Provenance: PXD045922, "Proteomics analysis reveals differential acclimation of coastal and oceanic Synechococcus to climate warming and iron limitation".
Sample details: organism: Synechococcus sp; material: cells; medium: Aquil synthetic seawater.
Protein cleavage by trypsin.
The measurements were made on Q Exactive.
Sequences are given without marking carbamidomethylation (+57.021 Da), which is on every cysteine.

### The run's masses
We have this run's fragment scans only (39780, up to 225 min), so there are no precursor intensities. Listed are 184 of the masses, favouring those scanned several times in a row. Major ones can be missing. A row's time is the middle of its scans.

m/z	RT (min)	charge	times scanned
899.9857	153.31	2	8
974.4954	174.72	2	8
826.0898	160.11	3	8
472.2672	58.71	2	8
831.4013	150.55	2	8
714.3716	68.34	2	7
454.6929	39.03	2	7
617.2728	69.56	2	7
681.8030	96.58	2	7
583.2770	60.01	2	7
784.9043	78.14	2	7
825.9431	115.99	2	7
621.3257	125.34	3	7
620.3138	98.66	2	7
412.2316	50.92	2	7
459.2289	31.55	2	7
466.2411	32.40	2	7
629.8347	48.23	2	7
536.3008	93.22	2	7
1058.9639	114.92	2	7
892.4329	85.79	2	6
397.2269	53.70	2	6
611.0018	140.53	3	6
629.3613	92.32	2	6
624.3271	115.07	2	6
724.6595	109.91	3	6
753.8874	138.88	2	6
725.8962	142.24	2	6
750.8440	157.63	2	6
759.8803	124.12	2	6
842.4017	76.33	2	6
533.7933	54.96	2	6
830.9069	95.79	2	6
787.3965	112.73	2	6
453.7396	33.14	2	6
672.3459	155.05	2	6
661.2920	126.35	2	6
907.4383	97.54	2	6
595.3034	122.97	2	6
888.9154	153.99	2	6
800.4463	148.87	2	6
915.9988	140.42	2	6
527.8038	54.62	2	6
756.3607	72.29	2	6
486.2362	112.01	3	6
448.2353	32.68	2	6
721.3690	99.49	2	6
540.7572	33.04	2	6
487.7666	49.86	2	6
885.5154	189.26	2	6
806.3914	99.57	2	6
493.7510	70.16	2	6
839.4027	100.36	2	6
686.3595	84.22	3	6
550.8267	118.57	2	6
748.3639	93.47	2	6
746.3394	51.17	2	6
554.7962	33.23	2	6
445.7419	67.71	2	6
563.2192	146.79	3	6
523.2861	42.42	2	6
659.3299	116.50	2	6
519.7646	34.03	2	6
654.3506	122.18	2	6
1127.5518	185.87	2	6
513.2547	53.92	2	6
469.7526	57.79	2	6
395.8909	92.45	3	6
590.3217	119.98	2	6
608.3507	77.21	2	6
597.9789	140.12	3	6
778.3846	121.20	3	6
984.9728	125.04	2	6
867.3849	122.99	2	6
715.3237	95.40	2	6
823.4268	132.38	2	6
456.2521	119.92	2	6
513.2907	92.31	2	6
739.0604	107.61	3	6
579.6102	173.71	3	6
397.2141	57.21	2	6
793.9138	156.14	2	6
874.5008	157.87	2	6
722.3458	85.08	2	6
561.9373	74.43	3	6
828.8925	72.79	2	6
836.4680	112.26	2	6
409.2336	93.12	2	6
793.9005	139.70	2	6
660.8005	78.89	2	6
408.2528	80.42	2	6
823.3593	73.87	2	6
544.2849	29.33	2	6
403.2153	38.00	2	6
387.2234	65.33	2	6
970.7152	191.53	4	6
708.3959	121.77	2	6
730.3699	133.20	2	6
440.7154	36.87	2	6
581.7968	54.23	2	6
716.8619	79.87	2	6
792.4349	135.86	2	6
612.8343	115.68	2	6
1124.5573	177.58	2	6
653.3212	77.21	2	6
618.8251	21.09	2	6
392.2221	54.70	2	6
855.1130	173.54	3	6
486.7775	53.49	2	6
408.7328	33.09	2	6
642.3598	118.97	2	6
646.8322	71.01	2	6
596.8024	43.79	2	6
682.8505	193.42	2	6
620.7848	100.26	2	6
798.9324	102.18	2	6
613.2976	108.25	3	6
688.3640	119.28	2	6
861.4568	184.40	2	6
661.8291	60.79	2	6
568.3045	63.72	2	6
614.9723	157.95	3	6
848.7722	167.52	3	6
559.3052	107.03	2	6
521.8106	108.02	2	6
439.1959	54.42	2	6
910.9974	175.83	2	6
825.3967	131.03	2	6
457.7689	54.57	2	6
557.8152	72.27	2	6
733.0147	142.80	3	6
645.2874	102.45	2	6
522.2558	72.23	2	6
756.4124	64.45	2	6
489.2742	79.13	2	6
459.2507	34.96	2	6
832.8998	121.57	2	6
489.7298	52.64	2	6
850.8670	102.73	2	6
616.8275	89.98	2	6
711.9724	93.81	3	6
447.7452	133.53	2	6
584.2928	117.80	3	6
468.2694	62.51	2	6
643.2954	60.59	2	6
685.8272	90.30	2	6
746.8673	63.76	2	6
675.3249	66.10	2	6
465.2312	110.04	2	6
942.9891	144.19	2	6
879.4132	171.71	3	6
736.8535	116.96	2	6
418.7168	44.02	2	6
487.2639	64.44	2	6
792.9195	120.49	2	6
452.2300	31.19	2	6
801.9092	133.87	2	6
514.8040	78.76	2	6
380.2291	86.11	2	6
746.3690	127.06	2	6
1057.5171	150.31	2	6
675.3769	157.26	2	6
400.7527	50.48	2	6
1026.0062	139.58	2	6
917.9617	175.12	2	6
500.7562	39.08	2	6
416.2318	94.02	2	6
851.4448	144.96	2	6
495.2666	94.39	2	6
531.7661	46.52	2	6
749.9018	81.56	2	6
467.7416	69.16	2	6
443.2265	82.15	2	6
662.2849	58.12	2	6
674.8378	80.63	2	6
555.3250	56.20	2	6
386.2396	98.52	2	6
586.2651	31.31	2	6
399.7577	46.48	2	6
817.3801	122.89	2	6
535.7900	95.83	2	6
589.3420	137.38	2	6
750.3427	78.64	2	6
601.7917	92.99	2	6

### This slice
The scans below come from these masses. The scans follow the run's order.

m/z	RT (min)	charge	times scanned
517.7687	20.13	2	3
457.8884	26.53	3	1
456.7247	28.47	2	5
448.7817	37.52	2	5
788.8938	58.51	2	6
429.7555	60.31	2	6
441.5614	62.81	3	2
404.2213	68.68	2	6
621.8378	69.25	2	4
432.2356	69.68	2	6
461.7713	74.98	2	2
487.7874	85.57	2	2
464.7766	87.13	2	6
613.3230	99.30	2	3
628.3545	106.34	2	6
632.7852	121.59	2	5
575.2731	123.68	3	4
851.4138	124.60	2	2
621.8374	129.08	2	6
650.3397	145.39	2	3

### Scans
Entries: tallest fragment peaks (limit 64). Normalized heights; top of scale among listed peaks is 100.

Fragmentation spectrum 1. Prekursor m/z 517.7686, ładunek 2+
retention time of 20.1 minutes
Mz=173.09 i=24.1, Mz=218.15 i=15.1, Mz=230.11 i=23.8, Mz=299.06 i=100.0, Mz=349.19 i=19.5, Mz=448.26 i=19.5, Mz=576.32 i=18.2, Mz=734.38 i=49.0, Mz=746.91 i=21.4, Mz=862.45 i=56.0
Marked peaks: 218.15 -> y2 | 349.19 -> y3 | 448.26 -> y4 | 576.32 -> y5 | 734.38 -> y7 | 862.45 -> y9 | 173.09 -> b2 | 230.11 -> b3
Putative peptide: TAGASAQVMAK
How sure: 99%
Competing matches: none close

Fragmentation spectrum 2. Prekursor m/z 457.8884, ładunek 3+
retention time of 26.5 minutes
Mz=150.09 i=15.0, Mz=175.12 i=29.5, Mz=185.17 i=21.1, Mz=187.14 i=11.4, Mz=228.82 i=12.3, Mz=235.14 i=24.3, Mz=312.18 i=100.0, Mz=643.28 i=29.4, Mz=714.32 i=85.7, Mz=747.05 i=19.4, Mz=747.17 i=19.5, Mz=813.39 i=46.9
Marked peaks: 175.12 -> y1 | 312.18 -> y2 | 643.28 -> y5 | 714.32 -> y6 | 813.39 -> y7
Putative peptide: ENTTIVATDDHR
How sure: 90%
Competing matches: none close

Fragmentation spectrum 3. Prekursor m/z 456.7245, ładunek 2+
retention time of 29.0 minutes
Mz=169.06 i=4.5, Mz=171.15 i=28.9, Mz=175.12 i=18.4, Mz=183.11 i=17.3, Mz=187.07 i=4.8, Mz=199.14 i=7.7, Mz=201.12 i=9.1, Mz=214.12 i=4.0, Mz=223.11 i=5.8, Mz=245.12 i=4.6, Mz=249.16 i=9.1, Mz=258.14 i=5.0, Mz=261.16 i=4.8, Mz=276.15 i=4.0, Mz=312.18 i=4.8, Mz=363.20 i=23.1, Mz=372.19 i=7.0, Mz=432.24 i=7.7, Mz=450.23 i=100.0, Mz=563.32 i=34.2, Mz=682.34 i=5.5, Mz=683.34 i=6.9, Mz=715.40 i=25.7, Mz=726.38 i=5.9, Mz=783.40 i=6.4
Marked peaks: 175.12 -> y1 | 363.20 -> y3 | 450.23 -> y4 | 563.32 -> y5 | 726.38 -> y6 | 783.40 -> y7 | 187.07 -> b2 | 245.12 -> y2-NH3 | 169.06 -> b2-H2O | 183.11 -> internal IS-H2O | 201.12 -> internal IS
Putative peptide: EGYISTSR
How sure: 99%
Competing matches: none close

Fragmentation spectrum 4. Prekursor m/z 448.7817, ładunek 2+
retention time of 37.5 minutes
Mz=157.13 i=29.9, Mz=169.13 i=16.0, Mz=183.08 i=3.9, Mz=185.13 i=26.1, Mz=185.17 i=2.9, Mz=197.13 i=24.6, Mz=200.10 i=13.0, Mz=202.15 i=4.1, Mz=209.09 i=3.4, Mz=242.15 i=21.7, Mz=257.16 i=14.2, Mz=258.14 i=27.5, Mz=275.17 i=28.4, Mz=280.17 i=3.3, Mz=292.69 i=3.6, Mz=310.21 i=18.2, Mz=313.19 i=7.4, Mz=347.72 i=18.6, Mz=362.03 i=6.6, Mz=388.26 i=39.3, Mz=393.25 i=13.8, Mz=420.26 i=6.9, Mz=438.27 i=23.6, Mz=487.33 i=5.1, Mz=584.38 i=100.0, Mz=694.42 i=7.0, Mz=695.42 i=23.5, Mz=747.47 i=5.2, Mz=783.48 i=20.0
Marked peaks: 275.17 -> y2 | 388.26 -> y3 | 487.33 -> y4 | 584.38 -> y5 | 292.69 -> y5^2 | 783.48 -> y7 | 185.13 -> b2 | 313.19 -> b3 | 257.16 -> y2-H2O | 258.14 -> y2-NH3 | 695.42 -> y6-NH3 | 157.13 -> a2 | 169.13 -> internal PV-CO | 197.13 -> internal PV | 200.10 -> internal AQ | 242.15 -> internal IQ | 310.21 -> internal PVI | 438.27 -> internal QPVI
Putative peptide: IAQPVIQK
How sure: 99%
Competing matches: none close

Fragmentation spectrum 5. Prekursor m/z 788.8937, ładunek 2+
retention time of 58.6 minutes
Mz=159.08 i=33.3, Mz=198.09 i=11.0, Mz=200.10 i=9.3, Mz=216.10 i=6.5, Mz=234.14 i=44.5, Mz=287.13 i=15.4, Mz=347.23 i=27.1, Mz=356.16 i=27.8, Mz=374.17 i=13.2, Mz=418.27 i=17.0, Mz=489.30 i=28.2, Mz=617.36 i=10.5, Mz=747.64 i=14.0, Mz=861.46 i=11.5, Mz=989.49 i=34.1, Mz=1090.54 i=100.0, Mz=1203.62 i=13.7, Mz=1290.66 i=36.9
Marked peaks: 234.14 -> y2 | 347.23 -> y3 | 418.27 -> y4 | 489.30 -> y5 | 617.36 -> y6 | 989.49 -> y9 | 1090.54 -> y10 | 1203.62 -> y11 | 1290.66 -> y12 | 159.08 -> b2 | 287.13 -> b3 | 374.17 -> b4 | 356.16 -> b4-H2O | 198.09 -> internal QS-H2O | 200.10 -> internal AQ | 216.10 -> internal QS
Putative peptide: SAQSLTEDQQAALSK
How sure: 99%
Competing matches: none close

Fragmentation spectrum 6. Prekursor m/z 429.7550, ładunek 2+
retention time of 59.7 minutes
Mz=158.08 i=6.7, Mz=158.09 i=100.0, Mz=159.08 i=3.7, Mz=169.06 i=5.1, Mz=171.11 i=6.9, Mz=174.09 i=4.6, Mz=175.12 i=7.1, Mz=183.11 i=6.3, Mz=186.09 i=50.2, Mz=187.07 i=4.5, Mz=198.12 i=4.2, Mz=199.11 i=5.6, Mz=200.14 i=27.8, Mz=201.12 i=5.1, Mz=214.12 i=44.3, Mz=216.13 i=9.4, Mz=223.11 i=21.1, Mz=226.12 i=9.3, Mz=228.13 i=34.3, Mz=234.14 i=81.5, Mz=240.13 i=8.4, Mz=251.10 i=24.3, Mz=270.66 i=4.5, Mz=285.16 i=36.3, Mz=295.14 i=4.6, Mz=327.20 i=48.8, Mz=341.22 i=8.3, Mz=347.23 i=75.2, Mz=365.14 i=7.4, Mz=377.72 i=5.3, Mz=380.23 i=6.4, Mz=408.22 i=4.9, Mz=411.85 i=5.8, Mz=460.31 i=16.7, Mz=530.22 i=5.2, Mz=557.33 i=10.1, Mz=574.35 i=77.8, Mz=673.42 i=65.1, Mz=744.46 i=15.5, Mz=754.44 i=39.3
Marked peaks: 234.14 -> y2 | 347.23 -> y3 | 460.31 -> y4 | 574.35 -> y5 | 673.42 -> y6 | 744.46 -> y7 | 186.09 -> b2 | 285.16 -> b3 | 216.13 -> y2-H2O | 557.33 -> y5-NH3 | 169.06 -> b2-NH3 | 158.09 -> a2 | 171.11 -> internal AV | 183.11 -> internal LS-H2O | 200.14 -> internal NI-CO | 201.12 -> internal LS | 214.12 -> internal VN | 228.13 -> internal NI | 327.20 -> internal VNI | 341.22 -> internal NIL
Putative peptide: NAVNILSK
How sure: 50%
Competing matches: NAVNLLSK 50%

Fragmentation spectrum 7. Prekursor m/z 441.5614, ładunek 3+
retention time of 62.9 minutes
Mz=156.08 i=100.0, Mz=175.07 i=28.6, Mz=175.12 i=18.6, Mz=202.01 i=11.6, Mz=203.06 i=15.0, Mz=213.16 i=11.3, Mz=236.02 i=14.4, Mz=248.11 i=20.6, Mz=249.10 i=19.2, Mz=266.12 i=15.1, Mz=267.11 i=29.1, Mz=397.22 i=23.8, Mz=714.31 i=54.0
Marked peaks: 156.08 -> y1 | 397.22 -> y3 | 203.06 -> b2 | 714.31 -> b6 | 266.12 -> y2-H2O | 267.11 -> y2-NH3 | 175.07 -> a2 | 213.16 -> internal IV
Putative peptide: DSERPEIVLQH
How sure: 90%
Competing matches: none close

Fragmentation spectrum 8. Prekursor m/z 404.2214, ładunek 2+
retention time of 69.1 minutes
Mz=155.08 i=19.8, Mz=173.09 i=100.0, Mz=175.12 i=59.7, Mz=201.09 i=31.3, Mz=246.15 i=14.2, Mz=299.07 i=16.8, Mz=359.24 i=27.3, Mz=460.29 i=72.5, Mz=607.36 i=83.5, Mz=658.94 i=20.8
Marked peaks: 175.12 -> y1 | 246.15 -> y2 | 359.24 -> y3 | 460.29 -> y4 | 607.36 -> y5 | 201.09 -> b2 | 173.09 -> a2
Putative peptide: AEFTLAR
How sure: 99%
Competing matches: none close

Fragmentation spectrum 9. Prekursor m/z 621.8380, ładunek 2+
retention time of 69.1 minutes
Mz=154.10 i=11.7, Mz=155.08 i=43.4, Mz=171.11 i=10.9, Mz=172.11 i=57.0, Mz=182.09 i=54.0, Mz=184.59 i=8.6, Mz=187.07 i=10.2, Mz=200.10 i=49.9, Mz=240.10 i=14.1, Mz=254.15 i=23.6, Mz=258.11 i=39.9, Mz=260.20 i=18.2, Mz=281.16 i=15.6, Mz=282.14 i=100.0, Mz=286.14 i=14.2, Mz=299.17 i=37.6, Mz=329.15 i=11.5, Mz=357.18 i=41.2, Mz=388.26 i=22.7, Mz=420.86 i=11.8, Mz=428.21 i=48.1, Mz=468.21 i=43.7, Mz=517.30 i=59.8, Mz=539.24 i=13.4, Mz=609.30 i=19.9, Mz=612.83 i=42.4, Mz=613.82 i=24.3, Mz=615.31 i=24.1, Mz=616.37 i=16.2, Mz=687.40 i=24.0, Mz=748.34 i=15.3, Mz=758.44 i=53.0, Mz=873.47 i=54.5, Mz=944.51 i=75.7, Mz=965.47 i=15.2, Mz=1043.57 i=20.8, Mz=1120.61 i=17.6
Marked peaks: 260.20 -> y2 | 388.26 -> y3 | 517.30 -> y4 | 616.37 -> y5 | 687.40 -> y6 | 758.44 -> y7 | 873.47 -> y8 | 944.51 -> y9 | 1043.57 -> y10 | 200.10 -> b2 | 299.17 -> b3 | 182.09 -> b2-H2O | 281.16 -> b3-H2O | 282.14 -> b3-NH3 | 468.21 -> b5-NH3 | 539.24 -> b6-NH3 | 609.30 -> b7-H2O | 965.47 -> b10-H2O | 172.11 -> a2 | 612.83 -> precursor-H2O^2 | 171.11 -> internal AV | 187.07 -> internal AD | 240.10 -> internal EQ-H2O | 258.11 -> internal EQ | 286.14 -> internal VAD | 329.15 -> internal ADAA | 357.18 -> internal VEQ | 428.21 -> internal AVEQ
Putative peptide: QAVADAAVEQIK
How sure: 99%
Competing matches: none close

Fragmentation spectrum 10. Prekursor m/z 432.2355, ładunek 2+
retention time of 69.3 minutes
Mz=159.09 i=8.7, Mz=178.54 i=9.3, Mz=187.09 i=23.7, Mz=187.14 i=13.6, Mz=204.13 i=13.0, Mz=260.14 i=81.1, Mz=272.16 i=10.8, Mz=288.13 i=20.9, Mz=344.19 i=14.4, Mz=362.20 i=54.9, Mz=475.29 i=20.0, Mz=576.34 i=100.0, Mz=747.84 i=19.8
Marked peaks: 204.13 -> y2 | 362.20 -> y4 | 475.29 -> y5 | 576.34 -> y6 | 288.13 -> b2 | 344.19 -> y4-H2O | 260.14 -> a2 | 272.16 -> internal TLG | 159.09 -> immonium W
Putative peptide: TWTLGTGK
How sure: 99%
Competing matches: none close

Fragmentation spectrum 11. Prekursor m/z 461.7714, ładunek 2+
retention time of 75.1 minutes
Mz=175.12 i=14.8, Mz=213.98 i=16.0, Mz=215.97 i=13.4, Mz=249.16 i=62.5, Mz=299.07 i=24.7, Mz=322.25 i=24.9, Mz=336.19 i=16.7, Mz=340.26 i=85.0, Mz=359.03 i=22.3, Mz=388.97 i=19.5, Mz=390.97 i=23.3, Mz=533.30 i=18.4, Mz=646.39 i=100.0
Marked peaks: 175.12 -> y1 | 533.30 -> y5 | 646.39 -> y6 | 249.16 -> a2
Putative peptide: YILTTVGR
How sure: 80%
Competing matches: none close

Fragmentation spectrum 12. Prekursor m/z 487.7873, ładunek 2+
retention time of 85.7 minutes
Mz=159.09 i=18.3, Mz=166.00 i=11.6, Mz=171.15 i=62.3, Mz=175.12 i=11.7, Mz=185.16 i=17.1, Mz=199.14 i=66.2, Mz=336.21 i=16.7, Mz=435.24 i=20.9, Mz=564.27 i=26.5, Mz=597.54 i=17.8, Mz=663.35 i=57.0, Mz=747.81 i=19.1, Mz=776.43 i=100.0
Marked peaks: 175.12 -> y1 | 435.24 -> y3 | 564.27 -> y4 | 663.35 -> y5 | 776.43 -> y6 | 199.14 -> b2 | 171.15 -> a2
Putative peptide: VVLVEYPR
How sure: 99%
Competing matches: none close

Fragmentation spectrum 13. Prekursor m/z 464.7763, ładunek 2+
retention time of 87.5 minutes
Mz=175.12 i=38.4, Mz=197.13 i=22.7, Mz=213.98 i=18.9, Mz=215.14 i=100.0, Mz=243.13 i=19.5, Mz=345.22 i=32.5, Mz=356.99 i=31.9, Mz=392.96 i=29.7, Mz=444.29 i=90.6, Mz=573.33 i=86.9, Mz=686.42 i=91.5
Marked peaks: 175.12 -> y1 | 345.22 -> y3 | 444.29 -> y4 | 573.33 -> y5 | 686.42 -> y6 | 243.13 -> b2 | 215.14 -> a2
Putative peptide: EILEVVAR
How sure: 99%
Competing matches: none close

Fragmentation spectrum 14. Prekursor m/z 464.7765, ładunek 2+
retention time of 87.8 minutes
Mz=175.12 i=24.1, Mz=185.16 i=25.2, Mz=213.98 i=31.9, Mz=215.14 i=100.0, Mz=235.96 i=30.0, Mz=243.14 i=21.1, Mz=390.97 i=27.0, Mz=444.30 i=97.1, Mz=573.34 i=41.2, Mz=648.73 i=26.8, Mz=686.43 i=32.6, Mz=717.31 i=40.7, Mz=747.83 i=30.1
Same precursor as scan 13 and at about the same time. Recurring here: that scan's b2, y1, y4, y5 and y6.
Marked peaks: 175.12 -> y1 | 444.30 -> y4 | 573.34 -> y5 | 686.43 -> y6 | 243.14 -> b2 | 215.14 -> a2
Putative peptide: EILEVVAR
How sure: 98%
Competing matches: none close

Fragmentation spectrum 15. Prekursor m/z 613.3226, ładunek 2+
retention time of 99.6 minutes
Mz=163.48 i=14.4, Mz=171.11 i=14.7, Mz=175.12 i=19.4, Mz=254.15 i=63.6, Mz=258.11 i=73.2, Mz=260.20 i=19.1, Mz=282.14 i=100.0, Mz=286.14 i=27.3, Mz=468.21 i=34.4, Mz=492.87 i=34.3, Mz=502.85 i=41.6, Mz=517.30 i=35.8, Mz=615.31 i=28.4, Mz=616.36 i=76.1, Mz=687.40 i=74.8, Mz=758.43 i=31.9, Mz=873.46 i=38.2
Against scan 9, this peptide measures about 17.03 Da lighter. The peaks in common include that scan's y2, y4, y5, y6 and y8. Moved by the same mass: scan 9's b3 to 282.14.
Marked peaks: 260.20 -> y2 | 517.30 -> y4 | 616.36 -> y5 | 687.40 -> y6 | 873.46 -> y8 | 282.14 -> b3 | 468.21 -> b5 | 254.15 -> a3 | 171.11 -> internal AV | 258.11 -> internal EQ | 286.14 -> internal VAD
Putative peptide: [Gln->pyro-Glu]-QAVADAAVEQIK
How sure: 99%
Competing matches: none close

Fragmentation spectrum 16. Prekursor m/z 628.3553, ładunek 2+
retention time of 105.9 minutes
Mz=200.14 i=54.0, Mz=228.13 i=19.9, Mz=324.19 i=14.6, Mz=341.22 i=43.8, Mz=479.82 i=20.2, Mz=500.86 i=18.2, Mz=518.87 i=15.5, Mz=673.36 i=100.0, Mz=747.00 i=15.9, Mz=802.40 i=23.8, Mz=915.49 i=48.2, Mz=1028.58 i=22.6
Marked peaks: 802.40 -> y7 | 915.49 -> y8 | 1028.58 -> y9 | 228.13 -> b2 | 341.22 -> b3 | 324.19 -> b3-NH3 | 200.14 -> a2
Putative peptide: NLLLQVLDDGR
How sure: 70%
Competing matches: none close

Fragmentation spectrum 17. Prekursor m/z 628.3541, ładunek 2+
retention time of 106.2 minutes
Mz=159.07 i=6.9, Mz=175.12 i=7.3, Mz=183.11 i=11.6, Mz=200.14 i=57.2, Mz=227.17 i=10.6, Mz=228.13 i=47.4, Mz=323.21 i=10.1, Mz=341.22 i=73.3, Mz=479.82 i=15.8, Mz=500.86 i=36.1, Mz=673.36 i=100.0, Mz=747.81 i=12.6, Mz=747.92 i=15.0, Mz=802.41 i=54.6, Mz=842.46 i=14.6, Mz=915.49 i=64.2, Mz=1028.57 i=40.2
Marked peaks: 175.12 -> y1 | 802.41 -> y7 | 915.49 -> y8 | 1028.57 -> y9 | 228.13 -> b2 | 341.22 -> b3 | 323.21 -> b3-H2O | 200.14 -> a2 | 227.17 -> internal LL
Putative peptide: NLLLQVLDDGR
How sure: 80%
Competing matches: none close

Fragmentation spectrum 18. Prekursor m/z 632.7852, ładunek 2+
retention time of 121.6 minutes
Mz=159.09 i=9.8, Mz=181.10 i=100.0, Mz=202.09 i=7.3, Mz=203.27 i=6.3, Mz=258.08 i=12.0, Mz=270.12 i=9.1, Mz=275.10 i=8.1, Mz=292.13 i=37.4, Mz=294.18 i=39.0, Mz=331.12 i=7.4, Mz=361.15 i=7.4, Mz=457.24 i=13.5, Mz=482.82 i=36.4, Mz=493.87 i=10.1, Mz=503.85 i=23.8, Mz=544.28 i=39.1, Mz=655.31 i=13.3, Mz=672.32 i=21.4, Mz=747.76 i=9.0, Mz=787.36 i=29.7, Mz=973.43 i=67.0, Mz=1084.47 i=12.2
Marked peaks: 294.18 -> y2 | 457.24 -> y3 | 544.28 -> y4 | 672.32 -> y5 | 787.36 -> y6 | 973.43 -> y7 | 292.13 -> b2 | 655.31 -> y5-NH3 | 1084.47 -> y8-NH3 | 275.10 -> b2-NH3 | 331.12 -> internal DQS | 159.09 -> immonium W
Putative peptide: YQWDQSYFK
How sure: 99%
Competing matches: none close

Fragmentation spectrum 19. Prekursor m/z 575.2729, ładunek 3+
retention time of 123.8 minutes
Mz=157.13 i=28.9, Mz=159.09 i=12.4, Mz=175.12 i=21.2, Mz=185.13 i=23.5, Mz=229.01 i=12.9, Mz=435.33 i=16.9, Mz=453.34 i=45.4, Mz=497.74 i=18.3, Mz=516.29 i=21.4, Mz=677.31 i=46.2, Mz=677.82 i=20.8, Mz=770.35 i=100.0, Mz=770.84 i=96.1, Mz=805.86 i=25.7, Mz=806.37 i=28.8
Marked peaks: 175.12 -> y1 | 516.29 -> y5 | 497.74 -> y10^2 | 677.31 -> y13^2 | 770.35 -> y15^2 | 805.86 -> y16^2 | 185.13 -> b2 | 157.13 -> a2 | 806.37 -> y16^2 M+1
Putative peptide: LAGELMDAANEAGNAVR plus a sodium ion in place of a proton (+21.982 Da), site not determined
How sure: 40%
Competing matches: none close

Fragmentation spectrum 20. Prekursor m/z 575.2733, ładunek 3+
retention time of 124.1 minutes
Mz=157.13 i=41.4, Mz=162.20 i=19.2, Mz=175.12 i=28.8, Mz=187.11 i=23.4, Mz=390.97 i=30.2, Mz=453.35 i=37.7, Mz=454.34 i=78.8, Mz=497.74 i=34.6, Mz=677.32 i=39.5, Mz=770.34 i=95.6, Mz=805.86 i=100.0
Marked peaks: no assignments
Putative peptide: unknown

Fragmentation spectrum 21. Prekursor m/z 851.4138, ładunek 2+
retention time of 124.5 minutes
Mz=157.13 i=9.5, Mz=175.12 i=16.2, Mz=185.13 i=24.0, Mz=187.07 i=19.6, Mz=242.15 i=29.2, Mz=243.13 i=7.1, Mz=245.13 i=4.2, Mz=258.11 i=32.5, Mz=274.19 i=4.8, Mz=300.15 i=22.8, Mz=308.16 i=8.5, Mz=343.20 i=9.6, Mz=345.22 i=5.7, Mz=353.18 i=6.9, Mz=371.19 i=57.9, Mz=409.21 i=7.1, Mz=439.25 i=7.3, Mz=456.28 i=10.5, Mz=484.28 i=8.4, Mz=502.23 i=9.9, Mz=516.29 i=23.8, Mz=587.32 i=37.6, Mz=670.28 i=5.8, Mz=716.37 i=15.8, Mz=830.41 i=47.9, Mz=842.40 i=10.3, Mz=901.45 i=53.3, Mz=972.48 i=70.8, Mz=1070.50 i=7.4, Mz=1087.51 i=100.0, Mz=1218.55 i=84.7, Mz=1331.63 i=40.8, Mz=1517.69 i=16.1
Marked peaks: 175.12 -> y1 | 274.19 -> y2 | 345.22 -> y3 | 516.29 -> y5 | 587.32 -> y6 | 716.37 -> y7 | 830.41 -> y8 | 901.45 -> y9 | 972.48 -> y10 | 1087.51 -> y11 | 1218.55 -> y12 | 1331.63 -> y13 | 1517.69 -> y15 | 185.13 -> b2 | 242.15 -> b3 | 371.19 -> b4 | 484.28 -> b5 | 353.18 -> b4-H2O | 157.13 -> a2 | 343.20 -> a4 | 456.28 -> a5 | 187.07 -> internal GE | 243.13 -> internal EL | 245.13 -> internal LM | 258.11 -> internal AGE | 300.15 -> internal GEL
Putative peptide: LAGELMDAANEAGNAVR
How sure: 99%
Competing matches: none close

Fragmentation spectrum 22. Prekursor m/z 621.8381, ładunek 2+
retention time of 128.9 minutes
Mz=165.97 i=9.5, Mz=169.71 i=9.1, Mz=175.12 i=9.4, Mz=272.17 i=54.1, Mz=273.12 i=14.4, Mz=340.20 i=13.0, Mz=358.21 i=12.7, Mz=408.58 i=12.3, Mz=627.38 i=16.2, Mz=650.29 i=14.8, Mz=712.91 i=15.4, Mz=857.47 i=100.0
Marked peaks: 175.12 -> y1 | 272.17 -> y2 | 627.38 -> y5 | 857.47 -> y7 | 273.12 -> b4
Putative peptide: GSAGITELLEPR
How sure: 90%
Competing matches: none close

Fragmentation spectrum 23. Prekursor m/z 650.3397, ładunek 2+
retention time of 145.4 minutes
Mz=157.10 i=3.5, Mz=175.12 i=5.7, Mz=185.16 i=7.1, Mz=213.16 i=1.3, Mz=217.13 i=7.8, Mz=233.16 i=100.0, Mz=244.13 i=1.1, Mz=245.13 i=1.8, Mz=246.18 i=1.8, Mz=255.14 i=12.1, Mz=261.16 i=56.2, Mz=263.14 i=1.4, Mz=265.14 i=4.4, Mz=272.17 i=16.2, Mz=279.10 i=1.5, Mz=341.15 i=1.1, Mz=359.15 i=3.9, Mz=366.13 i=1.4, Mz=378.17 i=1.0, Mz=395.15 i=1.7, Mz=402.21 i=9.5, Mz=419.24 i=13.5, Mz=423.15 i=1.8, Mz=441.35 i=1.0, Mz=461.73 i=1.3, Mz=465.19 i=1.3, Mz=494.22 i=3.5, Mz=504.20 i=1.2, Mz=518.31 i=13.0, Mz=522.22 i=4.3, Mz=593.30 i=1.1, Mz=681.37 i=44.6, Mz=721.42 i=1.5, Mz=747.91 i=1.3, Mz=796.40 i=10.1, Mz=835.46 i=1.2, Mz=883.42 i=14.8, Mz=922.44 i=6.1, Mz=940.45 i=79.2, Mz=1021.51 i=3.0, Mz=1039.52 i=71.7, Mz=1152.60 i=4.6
Marked peaks: 175.12 -> y1 | 272.17 -> y2 | 419.24 -> y3 | 518.31 -> y4 | 681.37 -> y5 | 796.40 -> y6 | 883.42 -> y7 | 940.45 -> y8 | 1039.52 -> y9 | 1152.60 -> y10 | 261.16 -> b2 | 255.14 -> y2-NH3 | 402.21 -> y3-NH3 | 922.44 -> y8-H2O | 461.73 -> y8-H2O^2 | 1021.51 -> y9-H2O | 233.16 -> a2 | 157.10 -> internal VG | 185.16 -> internal LV-CO | 213.16 -> internal LV | 217.13 -> internal FP-CO | 244.13 -> internal VGS | 245.13 -> internal FP | 263.14 -> internal YV | 279.10 -> internal DY | 359.15 -> internal VGSD | 366.13 -> internal SDY | 378.17 -> internal DYV | 423.15 -> internal GSDY | 465.19 -> internal SDYV
Putative peptide: FLVGSDYVFPR
How sure: 99%
Competing matches: none close

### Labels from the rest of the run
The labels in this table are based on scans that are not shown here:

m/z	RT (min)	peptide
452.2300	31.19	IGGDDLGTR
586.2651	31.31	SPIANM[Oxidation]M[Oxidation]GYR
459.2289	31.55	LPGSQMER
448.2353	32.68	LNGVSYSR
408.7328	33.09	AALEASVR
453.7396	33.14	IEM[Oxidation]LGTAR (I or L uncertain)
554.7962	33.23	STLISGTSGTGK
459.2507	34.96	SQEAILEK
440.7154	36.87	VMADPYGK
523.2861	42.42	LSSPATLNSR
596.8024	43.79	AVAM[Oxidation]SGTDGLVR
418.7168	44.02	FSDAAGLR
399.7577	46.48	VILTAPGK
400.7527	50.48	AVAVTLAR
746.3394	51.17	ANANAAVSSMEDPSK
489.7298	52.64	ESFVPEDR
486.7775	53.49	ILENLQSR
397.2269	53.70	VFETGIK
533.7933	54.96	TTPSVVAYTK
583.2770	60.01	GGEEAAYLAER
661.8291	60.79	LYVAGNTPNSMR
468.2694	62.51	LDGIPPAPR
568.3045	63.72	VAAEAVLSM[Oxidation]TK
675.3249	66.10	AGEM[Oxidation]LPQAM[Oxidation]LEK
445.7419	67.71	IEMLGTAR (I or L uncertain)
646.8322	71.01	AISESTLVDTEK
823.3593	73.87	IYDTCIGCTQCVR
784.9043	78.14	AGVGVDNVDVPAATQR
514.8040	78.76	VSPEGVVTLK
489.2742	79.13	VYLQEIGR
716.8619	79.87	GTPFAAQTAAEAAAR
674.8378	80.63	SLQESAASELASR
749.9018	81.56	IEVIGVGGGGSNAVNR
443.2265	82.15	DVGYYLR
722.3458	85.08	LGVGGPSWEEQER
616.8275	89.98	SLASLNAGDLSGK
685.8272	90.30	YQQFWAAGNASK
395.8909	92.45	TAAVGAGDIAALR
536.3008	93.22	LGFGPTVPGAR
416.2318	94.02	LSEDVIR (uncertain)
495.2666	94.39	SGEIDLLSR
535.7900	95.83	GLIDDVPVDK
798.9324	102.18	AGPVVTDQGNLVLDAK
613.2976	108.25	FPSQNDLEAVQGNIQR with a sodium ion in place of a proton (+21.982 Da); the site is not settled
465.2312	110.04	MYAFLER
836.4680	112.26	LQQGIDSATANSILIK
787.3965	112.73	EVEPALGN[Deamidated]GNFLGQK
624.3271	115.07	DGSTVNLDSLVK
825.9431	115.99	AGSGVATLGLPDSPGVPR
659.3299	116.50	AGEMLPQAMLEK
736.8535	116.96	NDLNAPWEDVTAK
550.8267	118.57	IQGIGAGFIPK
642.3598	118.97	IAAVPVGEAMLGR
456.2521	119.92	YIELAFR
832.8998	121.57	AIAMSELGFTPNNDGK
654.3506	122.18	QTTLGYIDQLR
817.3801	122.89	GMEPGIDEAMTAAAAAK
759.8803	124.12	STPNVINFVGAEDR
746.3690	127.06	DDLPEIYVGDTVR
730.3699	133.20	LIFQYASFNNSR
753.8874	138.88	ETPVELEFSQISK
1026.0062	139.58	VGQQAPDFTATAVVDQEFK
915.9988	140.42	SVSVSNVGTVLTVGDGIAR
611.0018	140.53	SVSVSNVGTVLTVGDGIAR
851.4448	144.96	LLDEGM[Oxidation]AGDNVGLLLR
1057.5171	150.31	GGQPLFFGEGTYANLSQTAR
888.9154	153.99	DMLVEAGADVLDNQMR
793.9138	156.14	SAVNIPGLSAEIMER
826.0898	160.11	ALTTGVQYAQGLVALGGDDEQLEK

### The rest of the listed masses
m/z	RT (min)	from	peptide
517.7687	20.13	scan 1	TAGASAQVMAK
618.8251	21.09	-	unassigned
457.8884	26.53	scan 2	ENTTIVATDDHR
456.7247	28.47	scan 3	EGYISTSR
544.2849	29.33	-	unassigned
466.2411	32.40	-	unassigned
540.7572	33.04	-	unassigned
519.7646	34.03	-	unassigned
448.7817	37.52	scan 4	IAQPVIQK
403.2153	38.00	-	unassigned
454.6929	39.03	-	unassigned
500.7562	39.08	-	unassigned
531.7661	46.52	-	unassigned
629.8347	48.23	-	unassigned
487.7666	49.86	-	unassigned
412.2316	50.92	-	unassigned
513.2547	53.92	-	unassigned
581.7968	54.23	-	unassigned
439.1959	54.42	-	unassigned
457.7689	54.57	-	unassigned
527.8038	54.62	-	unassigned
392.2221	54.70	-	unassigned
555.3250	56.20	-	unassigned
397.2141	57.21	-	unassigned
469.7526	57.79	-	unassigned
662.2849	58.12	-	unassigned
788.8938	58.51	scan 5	SAQSLTEDQQAALSK
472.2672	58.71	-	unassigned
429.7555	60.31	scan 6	NAVNILSK (I or L uncertain)
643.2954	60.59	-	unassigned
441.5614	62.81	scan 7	DSERPEIVLQH
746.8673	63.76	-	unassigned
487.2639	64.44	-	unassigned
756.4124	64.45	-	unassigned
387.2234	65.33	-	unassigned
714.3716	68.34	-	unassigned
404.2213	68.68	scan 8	AEFTLAR
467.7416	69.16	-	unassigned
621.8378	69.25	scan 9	QAVADAAVEQIK
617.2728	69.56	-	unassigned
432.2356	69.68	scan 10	TWTLGTGK
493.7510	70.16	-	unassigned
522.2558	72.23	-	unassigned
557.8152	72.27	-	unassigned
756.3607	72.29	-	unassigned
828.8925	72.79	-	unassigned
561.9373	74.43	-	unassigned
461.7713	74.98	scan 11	YILTTVGR (uncertain)
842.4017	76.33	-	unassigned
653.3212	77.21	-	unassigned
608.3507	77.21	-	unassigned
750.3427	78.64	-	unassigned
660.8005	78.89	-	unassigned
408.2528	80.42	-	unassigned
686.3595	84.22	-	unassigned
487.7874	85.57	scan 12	VVLVEYPR
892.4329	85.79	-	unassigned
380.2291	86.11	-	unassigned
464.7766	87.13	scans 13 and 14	EILEVVAR
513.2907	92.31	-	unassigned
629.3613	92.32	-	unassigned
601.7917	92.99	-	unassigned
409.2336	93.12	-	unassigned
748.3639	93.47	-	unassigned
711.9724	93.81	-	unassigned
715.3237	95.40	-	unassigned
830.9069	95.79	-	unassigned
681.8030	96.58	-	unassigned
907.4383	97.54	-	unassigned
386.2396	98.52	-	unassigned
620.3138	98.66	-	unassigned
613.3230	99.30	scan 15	[Gln->pyro-Glu]-QAVADAAVEQIK
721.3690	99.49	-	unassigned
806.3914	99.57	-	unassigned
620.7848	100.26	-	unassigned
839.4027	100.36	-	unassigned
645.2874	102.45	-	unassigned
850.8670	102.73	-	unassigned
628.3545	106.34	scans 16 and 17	NLLLQVLDDGR (uncertain)
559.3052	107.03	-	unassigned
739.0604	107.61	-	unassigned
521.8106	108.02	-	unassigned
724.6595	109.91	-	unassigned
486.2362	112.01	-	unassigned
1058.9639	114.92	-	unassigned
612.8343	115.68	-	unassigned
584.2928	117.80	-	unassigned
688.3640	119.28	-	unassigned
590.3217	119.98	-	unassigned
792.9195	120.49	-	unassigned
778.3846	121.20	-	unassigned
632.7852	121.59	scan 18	YQWDQSYFK
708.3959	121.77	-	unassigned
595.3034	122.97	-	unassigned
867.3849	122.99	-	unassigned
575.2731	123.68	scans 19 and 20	LAGELMDAANEAGNAVR with a sodium ion in place of a proton (+21.982 Da); the site is not settled (only a guess)
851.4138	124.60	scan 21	LAGELMDAANEAGNAVR
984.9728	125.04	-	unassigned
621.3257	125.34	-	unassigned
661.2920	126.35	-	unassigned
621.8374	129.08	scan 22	GSAGITELLEPR
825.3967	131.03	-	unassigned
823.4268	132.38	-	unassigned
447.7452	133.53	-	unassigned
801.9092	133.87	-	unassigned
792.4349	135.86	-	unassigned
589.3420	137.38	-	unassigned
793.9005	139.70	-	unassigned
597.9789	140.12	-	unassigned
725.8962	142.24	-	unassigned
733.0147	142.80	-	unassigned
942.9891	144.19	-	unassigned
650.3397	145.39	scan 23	FLVGSDYVFPR
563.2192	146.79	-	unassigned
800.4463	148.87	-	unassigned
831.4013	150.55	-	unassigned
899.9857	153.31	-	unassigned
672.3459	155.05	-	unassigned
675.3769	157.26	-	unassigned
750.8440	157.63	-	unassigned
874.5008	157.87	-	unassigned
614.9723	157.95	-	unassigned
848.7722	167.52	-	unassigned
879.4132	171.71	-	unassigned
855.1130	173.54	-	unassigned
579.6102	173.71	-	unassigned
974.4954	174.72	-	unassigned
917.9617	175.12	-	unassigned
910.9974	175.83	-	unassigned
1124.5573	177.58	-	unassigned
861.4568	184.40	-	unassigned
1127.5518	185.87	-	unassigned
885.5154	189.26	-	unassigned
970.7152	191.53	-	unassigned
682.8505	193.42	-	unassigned